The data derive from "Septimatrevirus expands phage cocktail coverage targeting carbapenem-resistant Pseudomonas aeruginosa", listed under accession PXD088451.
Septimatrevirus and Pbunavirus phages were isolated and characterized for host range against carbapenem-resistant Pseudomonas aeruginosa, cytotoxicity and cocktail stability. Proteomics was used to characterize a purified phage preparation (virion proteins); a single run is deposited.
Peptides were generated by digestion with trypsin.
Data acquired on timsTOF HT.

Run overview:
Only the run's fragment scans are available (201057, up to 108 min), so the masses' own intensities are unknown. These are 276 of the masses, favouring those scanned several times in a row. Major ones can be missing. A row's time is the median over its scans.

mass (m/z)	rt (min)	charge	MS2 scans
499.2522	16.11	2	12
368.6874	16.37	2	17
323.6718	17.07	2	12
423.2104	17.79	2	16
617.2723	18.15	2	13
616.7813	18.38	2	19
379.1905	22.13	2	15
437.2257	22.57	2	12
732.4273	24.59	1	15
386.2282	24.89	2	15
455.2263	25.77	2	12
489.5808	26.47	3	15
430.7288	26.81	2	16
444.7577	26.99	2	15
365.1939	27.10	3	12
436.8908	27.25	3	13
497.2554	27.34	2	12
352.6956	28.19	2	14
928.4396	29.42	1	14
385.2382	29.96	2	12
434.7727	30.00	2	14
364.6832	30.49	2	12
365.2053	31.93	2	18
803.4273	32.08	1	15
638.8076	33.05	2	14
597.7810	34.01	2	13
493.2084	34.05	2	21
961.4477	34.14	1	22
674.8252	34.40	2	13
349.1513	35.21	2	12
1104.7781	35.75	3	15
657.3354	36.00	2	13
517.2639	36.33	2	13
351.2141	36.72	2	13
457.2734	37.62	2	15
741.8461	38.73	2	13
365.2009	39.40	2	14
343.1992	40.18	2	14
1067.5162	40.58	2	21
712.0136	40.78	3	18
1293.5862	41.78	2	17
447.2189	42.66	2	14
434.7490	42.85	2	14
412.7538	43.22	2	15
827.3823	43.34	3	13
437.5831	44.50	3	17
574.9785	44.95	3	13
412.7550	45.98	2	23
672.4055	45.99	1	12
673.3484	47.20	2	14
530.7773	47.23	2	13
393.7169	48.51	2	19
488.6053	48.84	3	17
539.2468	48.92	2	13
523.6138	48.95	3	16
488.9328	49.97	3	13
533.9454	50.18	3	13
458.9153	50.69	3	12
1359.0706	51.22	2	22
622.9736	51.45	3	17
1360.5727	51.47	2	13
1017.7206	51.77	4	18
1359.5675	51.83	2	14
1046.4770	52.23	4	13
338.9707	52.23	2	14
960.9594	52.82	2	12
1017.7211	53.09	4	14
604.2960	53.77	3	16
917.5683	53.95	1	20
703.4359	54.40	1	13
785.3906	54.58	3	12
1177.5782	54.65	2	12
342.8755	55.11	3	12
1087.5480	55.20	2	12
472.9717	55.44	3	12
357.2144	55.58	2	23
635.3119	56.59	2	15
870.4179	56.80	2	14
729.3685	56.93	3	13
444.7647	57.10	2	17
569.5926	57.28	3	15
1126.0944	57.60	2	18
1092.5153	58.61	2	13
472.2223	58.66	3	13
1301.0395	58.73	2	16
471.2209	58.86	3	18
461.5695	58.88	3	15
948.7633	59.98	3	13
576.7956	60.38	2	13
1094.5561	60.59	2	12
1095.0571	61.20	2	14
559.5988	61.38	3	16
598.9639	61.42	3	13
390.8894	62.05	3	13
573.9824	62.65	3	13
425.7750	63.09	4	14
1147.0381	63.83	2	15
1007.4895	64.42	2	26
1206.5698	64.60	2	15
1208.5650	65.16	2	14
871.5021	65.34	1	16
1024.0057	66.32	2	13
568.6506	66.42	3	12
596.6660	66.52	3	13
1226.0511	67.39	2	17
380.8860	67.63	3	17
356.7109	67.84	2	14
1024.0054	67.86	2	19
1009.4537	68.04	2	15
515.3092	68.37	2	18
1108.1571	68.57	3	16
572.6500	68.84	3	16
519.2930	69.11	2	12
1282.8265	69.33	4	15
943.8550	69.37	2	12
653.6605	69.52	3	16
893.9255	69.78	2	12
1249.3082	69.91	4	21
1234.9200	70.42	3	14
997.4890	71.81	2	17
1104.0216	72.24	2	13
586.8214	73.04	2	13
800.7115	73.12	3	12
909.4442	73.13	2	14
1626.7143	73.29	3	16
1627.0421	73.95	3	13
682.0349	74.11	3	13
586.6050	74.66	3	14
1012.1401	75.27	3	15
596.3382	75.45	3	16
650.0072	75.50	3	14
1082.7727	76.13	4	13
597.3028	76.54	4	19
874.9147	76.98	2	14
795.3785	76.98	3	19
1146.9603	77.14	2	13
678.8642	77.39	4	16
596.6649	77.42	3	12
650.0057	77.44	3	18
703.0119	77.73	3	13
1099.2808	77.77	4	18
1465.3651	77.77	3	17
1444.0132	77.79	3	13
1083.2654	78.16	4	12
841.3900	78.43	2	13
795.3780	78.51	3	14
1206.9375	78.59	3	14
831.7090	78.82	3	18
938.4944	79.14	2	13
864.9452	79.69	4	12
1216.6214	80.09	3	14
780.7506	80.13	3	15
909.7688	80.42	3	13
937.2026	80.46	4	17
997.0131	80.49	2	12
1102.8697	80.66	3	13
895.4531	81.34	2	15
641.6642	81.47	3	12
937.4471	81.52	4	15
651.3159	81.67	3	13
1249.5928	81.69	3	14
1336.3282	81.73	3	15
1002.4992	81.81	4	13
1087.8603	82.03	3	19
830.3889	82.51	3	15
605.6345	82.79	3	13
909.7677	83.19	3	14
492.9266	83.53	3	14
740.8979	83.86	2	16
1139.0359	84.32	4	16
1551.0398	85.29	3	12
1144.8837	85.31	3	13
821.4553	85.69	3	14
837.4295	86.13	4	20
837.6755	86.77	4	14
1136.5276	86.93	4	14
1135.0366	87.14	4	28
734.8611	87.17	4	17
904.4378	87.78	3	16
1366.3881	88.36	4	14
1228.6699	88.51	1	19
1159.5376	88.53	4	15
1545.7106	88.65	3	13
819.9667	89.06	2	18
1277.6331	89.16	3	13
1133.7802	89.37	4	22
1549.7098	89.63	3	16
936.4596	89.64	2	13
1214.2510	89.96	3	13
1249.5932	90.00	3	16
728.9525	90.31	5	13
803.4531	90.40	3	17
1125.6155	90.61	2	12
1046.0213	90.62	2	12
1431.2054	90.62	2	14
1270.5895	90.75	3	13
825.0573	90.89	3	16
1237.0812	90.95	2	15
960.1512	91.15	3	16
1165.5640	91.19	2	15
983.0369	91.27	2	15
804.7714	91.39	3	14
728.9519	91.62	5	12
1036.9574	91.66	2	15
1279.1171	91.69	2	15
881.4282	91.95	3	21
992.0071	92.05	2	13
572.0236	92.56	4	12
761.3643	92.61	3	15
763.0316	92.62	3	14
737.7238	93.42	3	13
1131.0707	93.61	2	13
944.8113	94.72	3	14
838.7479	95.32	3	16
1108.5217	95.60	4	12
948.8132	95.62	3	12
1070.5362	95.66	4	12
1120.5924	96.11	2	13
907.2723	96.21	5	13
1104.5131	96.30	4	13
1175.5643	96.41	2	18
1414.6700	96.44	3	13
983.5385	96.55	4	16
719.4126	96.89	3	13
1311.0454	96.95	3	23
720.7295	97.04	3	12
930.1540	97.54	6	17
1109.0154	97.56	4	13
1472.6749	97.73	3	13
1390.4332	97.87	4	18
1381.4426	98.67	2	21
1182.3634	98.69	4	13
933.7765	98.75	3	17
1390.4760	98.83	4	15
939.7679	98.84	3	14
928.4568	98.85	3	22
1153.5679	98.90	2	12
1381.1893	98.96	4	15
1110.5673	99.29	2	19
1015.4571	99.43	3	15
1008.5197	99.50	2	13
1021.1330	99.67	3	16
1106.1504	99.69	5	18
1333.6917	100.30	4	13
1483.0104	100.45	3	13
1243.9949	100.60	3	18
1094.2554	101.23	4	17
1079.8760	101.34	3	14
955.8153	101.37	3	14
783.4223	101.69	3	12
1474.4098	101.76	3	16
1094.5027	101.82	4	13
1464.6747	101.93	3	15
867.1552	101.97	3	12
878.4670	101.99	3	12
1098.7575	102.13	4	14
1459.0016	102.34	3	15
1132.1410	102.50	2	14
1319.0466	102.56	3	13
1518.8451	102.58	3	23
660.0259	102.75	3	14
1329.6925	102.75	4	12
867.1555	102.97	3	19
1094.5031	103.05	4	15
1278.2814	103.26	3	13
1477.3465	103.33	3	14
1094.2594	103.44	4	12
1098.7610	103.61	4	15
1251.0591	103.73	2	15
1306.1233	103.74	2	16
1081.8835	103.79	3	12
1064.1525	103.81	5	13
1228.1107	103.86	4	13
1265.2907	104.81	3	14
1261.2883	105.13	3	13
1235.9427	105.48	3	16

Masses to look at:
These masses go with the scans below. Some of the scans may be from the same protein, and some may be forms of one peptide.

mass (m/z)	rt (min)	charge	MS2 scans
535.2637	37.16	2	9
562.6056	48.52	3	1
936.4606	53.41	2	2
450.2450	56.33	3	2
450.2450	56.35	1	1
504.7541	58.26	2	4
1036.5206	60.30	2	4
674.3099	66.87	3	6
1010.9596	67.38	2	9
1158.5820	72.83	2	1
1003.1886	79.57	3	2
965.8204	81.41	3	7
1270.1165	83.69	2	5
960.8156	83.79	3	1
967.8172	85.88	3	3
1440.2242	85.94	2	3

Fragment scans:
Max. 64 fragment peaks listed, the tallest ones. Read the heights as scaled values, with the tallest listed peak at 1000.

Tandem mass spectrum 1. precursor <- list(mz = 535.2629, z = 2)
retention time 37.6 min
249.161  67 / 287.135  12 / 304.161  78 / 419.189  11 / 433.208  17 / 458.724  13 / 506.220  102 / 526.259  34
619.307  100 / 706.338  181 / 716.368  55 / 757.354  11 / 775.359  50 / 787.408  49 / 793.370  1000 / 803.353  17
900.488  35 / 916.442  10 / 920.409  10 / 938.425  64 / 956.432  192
ID: LYSSLSDER
Certainty: very strong
Fragment annotation:
249.161,a2
287.135,y2-NH3
304.161,y2
419.189,y3
433.208,b4-H2O
506.220,y4
526.259,parent-H2O²⁺
619.307,y5
706.338,y6
775.359,y7-H2O
793.370,y7
938.425,y8-H2O
956.432,y8

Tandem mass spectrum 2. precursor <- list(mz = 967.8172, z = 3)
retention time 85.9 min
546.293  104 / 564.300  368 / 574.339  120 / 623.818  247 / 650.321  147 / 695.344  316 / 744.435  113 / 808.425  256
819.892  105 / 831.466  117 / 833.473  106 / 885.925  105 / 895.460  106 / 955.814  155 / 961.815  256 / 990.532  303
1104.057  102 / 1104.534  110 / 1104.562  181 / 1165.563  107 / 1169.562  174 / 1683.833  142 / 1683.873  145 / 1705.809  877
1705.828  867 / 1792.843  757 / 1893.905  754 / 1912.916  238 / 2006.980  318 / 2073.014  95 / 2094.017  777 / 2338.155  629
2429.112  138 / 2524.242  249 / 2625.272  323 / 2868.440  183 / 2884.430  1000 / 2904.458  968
ID: IYTSVMLSLTSPNPEEQGTSGITNALR with a sodium ion in place of a proton (+21.982 Da); the site is not settled
Certainty: strong
Fragment annotation:
546.293,b5-H2O
564.300,b5
574.339,y5
623.818,y12²⁺
695.344,b6
744.435,y7
808.425,b7
831.466,y8
895.460,b8
961.815,parent-H2O³⁺
990.532,b9-H2O
1104.057,y21²⁺
1104.562,y21²⁺+i
1169.562,y22²⁺
1705.809,y16
1792.843,y17
1893.905,y18
1912.916,b17
2006.980,y19
2094.017,y20
2338.155,y22
2429.112,b23
2524.242,y24
2625.272,y25

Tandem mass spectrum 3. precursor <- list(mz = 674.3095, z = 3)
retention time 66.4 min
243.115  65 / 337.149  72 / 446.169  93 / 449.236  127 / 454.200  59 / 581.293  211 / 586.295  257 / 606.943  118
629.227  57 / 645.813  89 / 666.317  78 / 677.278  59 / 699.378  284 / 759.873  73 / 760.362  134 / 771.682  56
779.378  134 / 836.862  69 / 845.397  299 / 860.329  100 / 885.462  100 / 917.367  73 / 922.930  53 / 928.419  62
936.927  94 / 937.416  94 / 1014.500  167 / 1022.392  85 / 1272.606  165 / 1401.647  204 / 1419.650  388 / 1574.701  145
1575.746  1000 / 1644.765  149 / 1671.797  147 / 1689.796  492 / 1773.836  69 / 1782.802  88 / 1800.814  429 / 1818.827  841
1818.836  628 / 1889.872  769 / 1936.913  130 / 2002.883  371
ID: MAENGVEEFEWLHSSAGK
Certainty: very strong
Fragment annotation:
446.169,b4
449.236,y5
581.293,y10²⁺
586.295,y6
645.813,y11²⁺
699.378,y7
759.873,y13²⁺
779.378,y14-H2O²⁺
845.397,y15²⁺
860.329,b8
885.462,y8
936.927,y17-NH3²⁺
1014.500,y9
1272.606,y11-H2O
1401.647,y12-H2O
1419.650,y12
1575.746,y14
1671.797,y15-H2O
1689.796,y15
1800.814,y16-H2O
1818.827,y16
1889.872,y17

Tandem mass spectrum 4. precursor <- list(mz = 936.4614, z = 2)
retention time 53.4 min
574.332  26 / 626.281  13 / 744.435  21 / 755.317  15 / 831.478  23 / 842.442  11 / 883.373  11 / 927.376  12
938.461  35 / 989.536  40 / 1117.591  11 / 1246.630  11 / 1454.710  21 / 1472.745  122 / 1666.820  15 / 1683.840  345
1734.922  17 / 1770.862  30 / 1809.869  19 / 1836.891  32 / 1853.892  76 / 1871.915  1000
Against scan 2, this peptide measures about 1029.52 Da lighter. Recurring here: that scan's y5, y7 and y8.
ID: TSPNPEEQGTSGITNALR
Certainty: very strong
Fragment annotation:
574.332,y5
626.281,b6
744.435,y7
755.317,b7
831.478,y8
883.373,b8
989.536,y10
1117.591,y11
1246.630,y12
1454.710,y14-H2O
1472.745,y14
1666.820,y16-NH3
1683.840,y16
1770.862,y17
1871.915,parent

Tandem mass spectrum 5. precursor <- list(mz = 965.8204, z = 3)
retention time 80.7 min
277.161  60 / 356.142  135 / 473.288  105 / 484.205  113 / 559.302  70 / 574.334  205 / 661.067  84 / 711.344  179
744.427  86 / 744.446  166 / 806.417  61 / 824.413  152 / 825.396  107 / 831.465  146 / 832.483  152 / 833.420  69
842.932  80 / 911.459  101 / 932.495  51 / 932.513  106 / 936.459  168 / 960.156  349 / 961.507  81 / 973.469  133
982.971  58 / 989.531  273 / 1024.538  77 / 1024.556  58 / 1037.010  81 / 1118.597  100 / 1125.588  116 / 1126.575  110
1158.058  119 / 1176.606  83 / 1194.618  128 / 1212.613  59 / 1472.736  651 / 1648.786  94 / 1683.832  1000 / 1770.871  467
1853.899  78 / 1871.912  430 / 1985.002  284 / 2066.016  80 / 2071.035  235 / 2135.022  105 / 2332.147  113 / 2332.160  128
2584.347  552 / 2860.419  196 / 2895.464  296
Against scan 2, the neutral mass is about 5.99 Da lighter. Recurring here: scan 2's y5, y7 and y8. Moved by the same mass: scan 2's y22 to 2332.147.
ID: IYTSVM[Oxidation]LSLTSPNPEEQGTSGITNALR
Certainty: very strong
Fragment annotation:
473.288,y4
484.205,internal-PEEQ
559.302,y11²⁺
574.334,y5
711.344,b6
744.427,y7
806.417,b7-H2O
824.413,b7
831.465,y8
833.420,y16-H2O²⁺
911.459,b8
932.513,y9
936.459,y18²⁺
960.156,parent-NH3³⁺
989.531,y10
1024.538,b9
1125.588,b10
1158.058,y22-NH3²⁺
1194.618,b11-H2O
1212.613,b11
1472.736,y14
1683.832,y16
1770.871,y17
1853.899,y18-H2O
1871.912,y18
1985.002,y19
2135.022,b20-NH3
2332.147,y22

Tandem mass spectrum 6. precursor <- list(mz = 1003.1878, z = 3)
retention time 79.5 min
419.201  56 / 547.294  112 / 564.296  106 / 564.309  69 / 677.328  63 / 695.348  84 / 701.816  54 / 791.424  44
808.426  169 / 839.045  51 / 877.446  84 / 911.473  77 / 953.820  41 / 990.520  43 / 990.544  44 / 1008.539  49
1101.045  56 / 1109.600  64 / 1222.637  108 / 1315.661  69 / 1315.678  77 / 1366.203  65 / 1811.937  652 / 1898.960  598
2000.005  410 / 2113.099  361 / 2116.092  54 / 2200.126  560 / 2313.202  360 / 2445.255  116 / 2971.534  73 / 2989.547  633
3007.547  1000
Against scan 2, this peptide measures about 106.11 Da heavier. Shared peaks include scan 2's b5, b6 and b7. Shifted by that mass: scan 2's y16 to 1811.937 (y17 here), y17 to 1898.960 (y18 here), y18 to 2000.005 (y19 here), y19 to 2113.099 (y20 here), y20 to 2200.126 (y21 here).
ID: IYTSVMLSLTSPNPEEQGTSGITNALRK
Certainty: strong
Fragment annotation:
564.309,b5
677.328,b6-H2O
695.348,b6
808.426,b7
877.446,b8-H2O
990.544,b9-H2O
1008.539,b9
1109.600,b10
1222.637,y23²⁺
1315.678,y25²⁺
1366.203,y26²⁺
1811.937,y17
1898.960,y18
2000.005,y19
2113.099,y20
2200.126,y21
2313.202,y22
3007.547,parent

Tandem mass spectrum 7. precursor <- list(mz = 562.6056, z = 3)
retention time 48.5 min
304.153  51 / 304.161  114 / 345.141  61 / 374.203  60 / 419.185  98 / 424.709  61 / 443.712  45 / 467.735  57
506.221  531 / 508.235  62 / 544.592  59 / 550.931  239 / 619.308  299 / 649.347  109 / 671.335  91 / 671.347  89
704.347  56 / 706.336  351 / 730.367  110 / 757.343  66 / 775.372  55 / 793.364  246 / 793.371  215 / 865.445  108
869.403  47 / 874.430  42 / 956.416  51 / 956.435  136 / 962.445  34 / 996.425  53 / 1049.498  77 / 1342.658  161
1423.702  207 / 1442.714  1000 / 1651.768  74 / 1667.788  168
Against scan 1, the neutral mass is about 616.28 Da heavier. The peaks in common include scan 1's y2, y3, y4, y5, y6, y7 and y8.
ID: DQTSK[Carbamidomethyl]LYSSLSDER
Certainty: moderate
Fragment annotation:
304.161,y2
345.141,b3
374.203,internal-TSK[Carbamidomethyl]
419.185,y3
506.221,y4
619.308,y5
671.335,y11²⁺
706.336,y6
730.367,b6
793.371,y7
956.435,y8
962.445,b8-H2O
1049.498,b9-H2O
1442.714,y12

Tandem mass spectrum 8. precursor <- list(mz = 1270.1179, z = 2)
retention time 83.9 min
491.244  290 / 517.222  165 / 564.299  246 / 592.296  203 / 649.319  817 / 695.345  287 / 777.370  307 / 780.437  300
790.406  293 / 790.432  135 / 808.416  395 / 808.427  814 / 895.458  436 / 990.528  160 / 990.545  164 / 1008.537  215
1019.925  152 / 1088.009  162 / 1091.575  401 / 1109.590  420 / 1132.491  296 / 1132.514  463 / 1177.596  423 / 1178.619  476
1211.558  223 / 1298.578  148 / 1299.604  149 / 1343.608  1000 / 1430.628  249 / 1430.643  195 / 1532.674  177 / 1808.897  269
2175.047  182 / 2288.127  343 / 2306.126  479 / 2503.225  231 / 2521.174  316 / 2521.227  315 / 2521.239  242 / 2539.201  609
Compared with scan 6, this peptide measures about 468.32 Da lighter. Recurring here: scan 6's b5, b6, b7, b9 and b10. Moved by the same mass: that scan's y17 to 1343.608 (y13 here), y18 to 1430.643 (y14 here).
ID: IYTSVMLSLTSPNPEEQGTSGITN
Certainty: very strong
Fragment annotation:
491.244,y5
564.299,b5
592.296,y6
649.319,y7
695.345,b6
777.370,y8
780.437,a7
790.406,b7-H2O
808.427,b7
895.458,b8
990.528,b9-H2O
1008.537,b9
1091.575,b10-H2O
1109.590,b10
1132.514,y11
1178.619,b11-H2O
1343.608,y13
1430.643,y14
2175.047,b21-H2O
2288.127,b22-H2O
2306.126,b22

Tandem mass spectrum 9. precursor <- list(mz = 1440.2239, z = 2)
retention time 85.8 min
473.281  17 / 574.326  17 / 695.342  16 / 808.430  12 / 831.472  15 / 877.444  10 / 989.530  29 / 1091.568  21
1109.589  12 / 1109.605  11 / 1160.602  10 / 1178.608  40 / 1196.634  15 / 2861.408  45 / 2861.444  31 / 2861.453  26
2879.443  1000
Relative to scan 5, this peptide measures about 16.01 Da lighter. Recurring here: scan 5's y4, y5, y8 and y10. Moved by the same mass: scan 5's b6 to 695.342, b10 to 1109.589.
ID: IYTSVMLSLTSPNPEEQGTSGITNALR
Certainty: strong
Fragment annotation:
473.281,y4
574.326,y5
695.342,b6
808.430,b7
831.472,y8
877.444,b8-H2O
989.530,y10
1091.568,b10-H2O
1109.589,b10
1178.608,b11-H2O
1196.634,b11
2879.443,parent

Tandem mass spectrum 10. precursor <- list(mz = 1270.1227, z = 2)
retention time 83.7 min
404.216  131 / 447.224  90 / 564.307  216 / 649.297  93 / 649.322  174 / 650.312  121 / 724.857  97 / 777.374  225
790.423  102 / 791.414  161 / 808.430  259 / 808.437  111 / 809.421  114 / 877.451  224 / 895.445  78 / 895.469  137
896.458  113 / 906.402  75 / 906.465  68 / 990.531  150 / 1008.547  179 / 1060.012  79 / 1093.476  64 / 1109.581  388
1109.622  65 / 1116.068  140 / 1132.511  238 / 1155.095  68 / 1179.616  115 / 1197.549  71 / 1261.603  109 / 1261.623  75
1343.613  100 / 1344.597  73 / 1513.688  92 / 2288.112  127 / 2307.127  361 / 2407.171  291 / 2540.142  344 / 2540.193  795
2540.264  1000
Same precursor as scan 8 and at about the same time. Recurring here: that scan's b7, b8, b9, b10, y7, y8, y11 and y13.
ID: IYTSVMLSLTSPNPEEQGTSGITN
Certainty: very strong
Fragment annotation:
404.216,y4
447.224,b4-H2O
564.307,b5
649.322,y7
777.374,y8
790.423,b7-H2O
808.430,b7
877.451,b8-H2O
895.469,b8
906.402,y9
990.531,b9-H2O
1008.547,b9
1109.581,b10
1132.511,y11
1261.603,parent-NH3²⁺
1343.613,y13
1513.688,y15-H2O
2288.112,b22-H2O
2407.171,b23

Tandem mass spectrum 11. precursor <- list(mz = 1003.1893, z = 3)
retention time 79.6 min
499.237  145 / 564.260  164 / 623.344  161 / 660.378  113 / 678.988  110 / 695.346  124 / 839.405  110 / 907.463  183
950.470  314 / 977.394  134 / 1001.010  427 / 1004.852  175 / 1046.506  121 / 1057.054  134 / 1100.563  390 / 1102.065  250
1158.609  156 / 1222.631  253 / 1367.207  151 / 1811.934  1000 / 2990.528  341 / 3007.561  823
Same precursor as scan 6 and at about the same time. Recurring here: scan 6's b6, y17 and y23²⁺.
ID: IYTSVMLSLTSPNPEEQGTSGITNALRK
Certainty: weak
Fragment annotation:
695.346,b6
1057.054,y20²⁺
1100.563,y21²⁺
1222.631,y23²⁺
1811.934,y17
3007.561,parent

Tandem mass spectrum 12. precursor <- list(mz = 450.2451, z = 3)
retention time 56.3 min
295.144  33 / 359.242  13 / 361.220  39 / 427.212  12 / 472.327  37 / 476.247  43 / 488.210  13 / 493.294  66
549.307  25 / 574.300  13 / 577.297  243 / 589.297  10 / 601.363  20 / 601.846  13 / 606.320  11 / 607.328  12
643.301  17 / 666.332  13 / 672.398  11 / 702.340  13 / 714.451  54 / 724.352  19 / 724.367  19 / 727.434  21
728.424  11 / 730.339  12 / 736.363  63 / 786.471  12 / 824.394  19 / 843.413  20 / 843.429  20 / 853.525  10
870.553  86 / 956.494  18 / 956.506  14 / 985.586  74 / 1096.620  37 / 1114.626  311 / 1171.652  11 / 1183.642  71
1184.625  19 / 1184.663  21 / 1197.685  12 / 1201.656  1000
ID: FSEDRIELIAR
Certainty: very strong
Fragment annotation:
359.242,y3
472.327,y4
488.210,internal-SEDR
493.294,y8²⁺
549.307,y9-NH3²⁺
601.363,y5
714.451,y6
853.525,y7-NH3
870.553,y7
985.586,y8
1096.620,y9-H2O
1114.626,y9
1183.642,y10-H2O
1184.625,y10-NH3
1201.656,y10

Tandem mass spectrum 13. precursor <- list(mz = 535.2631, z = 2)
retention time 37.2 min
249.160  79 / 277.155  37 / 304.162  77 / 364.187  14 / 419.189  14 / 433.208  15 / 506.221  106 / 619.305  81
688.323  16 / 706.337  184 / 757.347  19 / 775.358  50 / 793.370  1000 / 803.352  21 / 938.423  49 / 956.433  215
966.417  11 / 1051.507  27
The same precursor as scan 1 and at about the same time. Shared peaks include that scan's y2, y3, y4, y5, y6, y7 and y8.
ID: LYSSLSDER
Certainty: very strong
Fragment annotation:
249.160,a2
277.155,b2
304.162,y2
364.187,b3
419.189,y3
433.208,b4-H2O
506.221,y4
619.305,y5
688.323,y6-H2O
706.337,y6
775.358,y7-H2O
793.370,y7
938.423,y8-H2O
956.433,y8

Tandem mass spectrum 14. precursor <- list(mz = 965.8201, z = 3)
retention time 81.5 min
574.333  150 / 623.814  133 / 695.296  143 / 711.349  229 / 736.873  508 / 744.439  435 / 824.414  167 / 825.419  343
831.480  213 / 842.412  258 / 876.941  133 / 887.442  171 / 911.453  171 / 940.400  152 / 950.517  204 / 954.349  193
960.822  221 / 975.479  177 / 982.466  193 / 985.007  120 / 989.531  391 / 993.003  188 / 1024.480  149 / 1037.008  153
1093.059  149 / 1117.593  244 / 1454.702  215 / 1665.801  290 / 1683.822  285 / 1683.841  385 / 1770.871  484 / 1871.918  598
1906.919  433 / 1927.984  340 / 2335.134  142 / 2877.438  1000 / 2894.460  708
The same precursor as scan 5. Shared peaks include scan 5's b8, y5, y7, y8, y10, y16, y17 and y18.
ID: IYTSVM[Oxidation]LSLTSPNPEEQGTSGITNALR
Certainty: very strong
Fragment annotation:
574.333,y5
623.814,y12²⁺
711.349,b6
736.873,y14²⁺
744.439,y7
824.414,b7
831.480,y8
842.412,y16²⁺
876.941,y17-H2O²⁺
911.453,b8
989.531,y10
993.003,y19²⁺
1093.059,y21²⁺
1117.593,y11
1454.702,y14-H2O
1665.801,y16-H2O
1683.822,y16
1770.871,y17
1871.918,y18
1906.919,b17

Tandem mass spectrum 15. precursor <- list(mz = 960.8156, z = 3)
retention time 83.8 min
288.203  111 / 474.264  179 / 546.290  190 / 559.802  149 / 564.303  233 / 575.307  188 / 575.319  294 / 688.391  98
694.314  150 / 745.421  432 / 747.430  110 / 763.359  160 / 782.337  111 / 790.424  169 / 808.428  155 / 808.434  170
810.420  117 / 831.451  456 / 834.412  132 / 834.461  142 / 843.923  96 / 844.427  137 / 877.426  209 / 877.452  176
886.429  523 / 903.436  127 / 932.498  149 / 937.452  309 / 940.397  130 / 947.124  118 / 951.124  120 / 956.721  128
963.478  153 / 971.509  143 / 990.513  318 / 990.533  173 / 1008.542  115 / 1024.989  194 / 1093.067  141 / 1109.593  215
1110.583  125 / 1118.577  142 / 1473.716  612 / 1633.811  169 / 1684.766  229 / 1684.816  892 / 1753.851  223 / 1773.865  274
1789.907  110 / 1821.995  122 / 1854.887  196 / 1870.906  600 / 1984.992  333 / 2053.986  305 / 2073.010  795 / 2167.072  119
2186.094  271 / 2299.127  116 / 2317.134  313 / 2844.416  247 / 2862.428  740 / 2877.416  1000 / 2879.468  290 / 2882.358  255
Compared with scan 9, this peptide measures about 0.99 Da heavier. The peaks in common include scan 9's b7 and b10. Shifted by that mass: that scan's y4 to 474.264, y5 to 575.319, y10 to 990.513.
ID: IYTSVMLSLTSPNPEEQGTSGITN[Deamidated]ALR
Certainty: strong
Fragment annotation:
288.203,y2
474.264,y4
546.290,b5-H2O
564.303,b5
575.319,y5
688.391,y6
745.421,y7
790.424,b7-H2O
808.428,b7
877.426,y17-H2O²⁺
877.452,b8-H2O
886.429,y17²⁺
990.513,y10
990.533,b9-H2O
1008.542,b9
1109.593,b10
1118.577,y11
1473.716,y14
1633.811,b15
1684.816,y16
1753.851,y17-H2O
1854.887,y18-H2O
2073.010,y20
2186.094,y21
2299.127,y22-H2O
2317.134,y22

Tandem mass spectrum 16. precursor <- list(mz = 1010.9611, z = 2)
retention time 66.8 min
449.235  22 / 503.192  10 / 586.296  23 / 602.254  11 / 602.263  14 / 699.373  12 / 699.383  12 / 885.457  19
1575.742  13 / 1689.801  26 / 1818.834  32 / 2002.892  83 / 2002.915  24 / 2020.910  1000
Same neutral mass as scan 3, at another charge and at about the same time. Recurring here: scan 3's y5, y6, y7, y8, y14, y15 and y16.
ID: MAENGVEEFEWLHSSAGK
Certainty: strong
Fragment annotation:
449.235,y5
503.192,b5
586.296,y6
602.263,b6
699.383,y7
885.457,y8
1575.742,y14
1689.801,y15
1818.834,y16
2020.910,parent

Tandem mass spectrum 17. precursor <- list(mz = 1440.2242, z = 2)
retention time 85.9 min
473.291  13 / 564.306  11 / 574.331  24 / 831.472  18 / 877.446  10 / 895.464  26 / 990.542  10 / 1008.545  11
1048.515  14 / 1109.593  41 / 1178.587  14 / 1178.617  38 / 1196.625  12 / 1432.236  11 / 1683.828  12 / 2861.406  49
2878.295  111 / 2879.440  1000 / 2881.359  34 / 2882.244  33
The same precursor as scan 9 and at about the same time. Shared peaks include that scan's b10, b11, y4, y5 and y8.
ID: IYTSVMLSLTSPNPEEQGTSGITNALR
Certainty: strong
Fragment annotation:
473.291,y4
564.306,b5
574.331,y5
831.472,y8
877.446,b8-H2O
895.464,b8
990.542,b9-H2O
1008.545,b9
1109.593,b10
1178.617,b11-H2O
1196.625,b11
1683.828,y16
2879.440,parent

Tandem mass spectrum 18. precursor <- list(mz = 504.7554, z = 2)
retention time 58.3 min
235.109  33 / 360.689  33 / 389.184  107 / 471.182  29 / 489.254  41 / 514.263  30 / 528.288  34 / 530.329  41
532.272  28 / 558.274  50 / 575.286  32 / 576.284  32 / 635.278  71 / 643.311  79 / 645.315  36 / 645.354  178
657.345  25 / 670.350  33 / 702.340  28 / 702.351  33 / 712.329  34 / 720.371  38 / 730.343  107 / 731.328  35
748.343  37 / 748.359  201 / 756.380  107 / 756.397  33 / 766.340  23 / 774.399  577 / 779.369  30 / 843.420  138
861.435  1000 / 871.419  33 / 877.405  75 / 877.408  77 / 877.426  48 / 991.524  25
Relative to scan 12, this peptide measures about 340.22 Da lighter. Moved by the same mass: that scan's y7 to 530.329 (y4 here), y8 to 645.354 (y5 here), y9 to 774.399 (y6 here), y10 to 861.435 (y7 here).
ID: FSEDRIEL
Certainty: very strong
Fragment annotation:
235.109,b2
514.263,internal-EDRI
530.329,y4
635.278,b5
645.354,y5
720.371,a6
730.343,b6-H2O
731.328,b6-NH3
748.359,b6
756.397,y6-H2O
774.399,y6
843.420,y7-H2O
861.435,y7
877.405,b7

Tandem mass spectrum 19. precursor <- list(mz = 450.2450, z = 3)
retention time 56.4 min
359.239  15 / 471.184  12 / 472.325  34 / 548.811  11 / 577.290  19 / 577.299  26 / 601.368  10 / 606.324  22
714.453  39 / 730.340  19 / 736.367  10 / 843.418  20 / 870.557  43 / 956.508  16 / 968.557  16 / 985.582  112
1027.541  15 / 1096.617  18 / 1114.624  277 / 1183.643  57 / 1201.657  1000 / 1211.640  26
The same precursor as scan 12 and at about the same time. Shared peaks include scan 12's y3, y4, y5, y6, y7, y8, y9 and y10.
ID: FSEDRIELIAR
Certainty: very strong
Fragment annotation:
359.239,y3
472.325,y4
548.811,y9-H2O²⁺
601.368,y5
714.453,y6
870.557,y7
968.557,y8-NH3
985.582,y8
1096.617,y9-H2O
1114.624,y9
1183.643,y10-H2O
1201.657,y10

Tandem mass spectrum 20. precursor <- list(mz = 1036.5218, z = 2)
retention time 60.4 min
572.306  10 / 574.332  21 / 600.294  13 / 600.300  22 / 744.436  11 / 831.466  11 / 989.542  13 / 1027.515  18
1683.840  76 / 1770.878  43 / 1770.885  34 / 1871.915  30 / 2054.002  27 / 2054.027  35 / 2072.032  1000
Compared with scan 4, this peptide measures about 200.12 Da heavier. Recurring here: that scan's y5, y7, y8, y10, y16 and y17.
ID: SLTSPNPEEQGTSGITNALR
Certainty: strong
Fragment annotation:
572.306,a6
574.332,y5
600.300,b6
744.436,y7
831.466,y8
989.542,y10
1027.515,parent-H2O²⁺
1683.840,y16
1770.878,y17
1871.915,y18
2072.032,parent

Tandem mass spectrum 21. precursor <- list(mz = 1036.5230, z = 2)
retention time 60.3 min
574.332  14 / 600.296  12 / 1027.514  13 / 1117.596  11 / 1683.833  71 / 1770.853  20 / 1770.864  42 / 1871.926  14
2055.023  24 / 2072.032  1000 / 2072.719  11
Same precursor as scan 20 and at about the same time. Recurring here: that scan's b6, y5, y16, y17 and y18.
ID: SLTSPNPEEQGTSGITNALR
Certainty: strong
Fragment annotation:
574.332,y5
600.296,b6
1027.514,parent-H2O²⁺
1117.596,y11
1683.833,y16
1770.864,y17
1871.926,y18
2072.032,parent

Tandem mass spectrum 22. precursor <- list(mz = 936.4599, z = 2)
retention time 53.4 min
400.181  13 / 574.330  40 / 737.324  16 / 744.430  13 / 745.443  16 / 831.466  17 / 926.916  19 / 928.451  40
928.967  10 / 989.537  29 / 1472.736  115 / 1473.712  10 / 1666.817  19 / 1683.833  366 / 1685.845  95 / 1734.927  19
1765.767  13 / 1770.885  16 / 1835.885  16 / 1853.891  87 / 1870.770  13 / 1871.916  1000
The same precursor as scan 4 and at about the same time. Shared peaks include that scan's y5, y7, y8, y10, y14, y16 and y17.
ID: TSPNPEEQGTSGITNALR
Certainty: strong
Fragment annotation:
400.181,b4
574.330,y5
744.430,y7
831.466,y8
989.537,y10
1472.736,y14
1666.817,y16-NH3
1683.833,y16
1770.885,y17
1871.916,parent

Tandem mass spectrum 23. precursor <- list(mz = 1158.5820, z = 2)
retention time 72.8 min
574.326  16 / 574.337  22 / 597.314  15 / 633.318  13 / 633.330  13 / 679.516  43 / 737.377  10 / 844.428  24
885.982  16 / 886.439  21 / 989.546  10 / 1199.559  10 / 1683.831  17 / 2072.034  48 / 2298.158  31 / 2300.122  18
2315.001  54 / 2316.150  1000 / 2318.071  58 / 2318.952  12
Compared with scan 21, the neutral mass is about 244.12 Da heavier. The peaks in common include scan 21's y5 and y16. Moved by the same mass: scan 21's b6 to 844.428 (b8 here).
ID: MLSLTSPNPEEQGTSGITNALR
Certainty: strong
Fragment annotation:
574.326,y5
633.330,b6
844.428,b8
989.546,y10
1199.559,b11
1683.831,y16
2072.034,y20
2316.150,parent

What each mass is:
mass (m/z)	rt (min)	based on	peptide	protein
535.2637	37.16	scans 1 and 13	LYSSLSDER	Minor capsid protein (A0A6M4B9U3)
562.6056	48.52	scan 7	DQTSK[Carbamidomethyl]LYSSLSDER (uncertain)	Minor capsid protein (A0A6M4B9U3), if the peptide is right
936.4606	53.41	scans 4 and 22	TSPNPEEQGTSGITNALR	Minor capsid protein (A0A6M4B9U3)
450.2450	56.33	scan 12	FSEDRIELIAR	Minor capsid protein (A0A6M4B9U3)
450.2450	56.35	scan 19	FSEDRIELIAR	Minor capsid protein (A0A6M4B9U3)
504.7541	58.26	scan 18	FSEDRIEL	Minor capsid protein (A0A6M4B9U3)
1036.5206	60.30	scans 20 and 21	SLTSPNPEEQGTSGITNALR	Minor capsid protein (A0A6M4B9U3)
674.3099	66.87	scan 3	MAENGVEEFEWLHSSAGK	Minor capsid protein (A0A6M4B9U3)
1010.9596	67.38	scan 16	MAENGVEEFEWLHSSAGK	Minor capsid protein (A0A6M4B9U3)
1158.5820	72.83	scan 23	MLSLTSPNPEEQGTSGITNALR	Minor capsid protein (A0A6M4B9U3)
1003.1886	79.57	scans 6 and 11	IYTSVMLSLTSPNPEEQGTSGITNALRK	Minor capsid protein (A0A6M4B9U3)
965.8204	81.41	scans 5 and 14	IYTSVM[Oxidation]LSLTSPNPEEQGTSGITNALR	Minor capsid protein (A0A6M4B9U3)
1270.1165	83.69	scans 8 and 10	IYTSVMLSLTSPNPEEQGTSGITN	Minor capsid protein (A0A6M4B9U3)
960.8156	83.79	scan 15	IYTSVMLSLTSPNPEEQGTSGITN[Deamidated]ALR	Minor capsid protein (A0A6M4B9U3)
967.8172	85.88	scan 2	IYTSVMLSLTSPNPEEQGTSGITNALR with a sodium ion in place of a proton (+21.982 Da); the site is not settled	Minor capsid protein (A0A6M4B9U3)
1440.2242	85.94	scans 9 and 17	IYTSVMLSLTSPNPEEQGTSGITNALR	Minor capsid protein (A0A6M4B9U3)

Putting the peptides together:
- Scans 1, 2, 3, 4, 5, 6, 8, 9, 10, 12, 13, 14, 15, 16, 17, 18, 19, 20, 21, 22 and 23: 10 peptides of Minor capsid protein (A0A6M4B9U3, Pseudomonas phage Epa15). These scans cover residues 159-186, 190-200 and 206-232 of its 278 residues. Scans 7 and 11 may belong here too.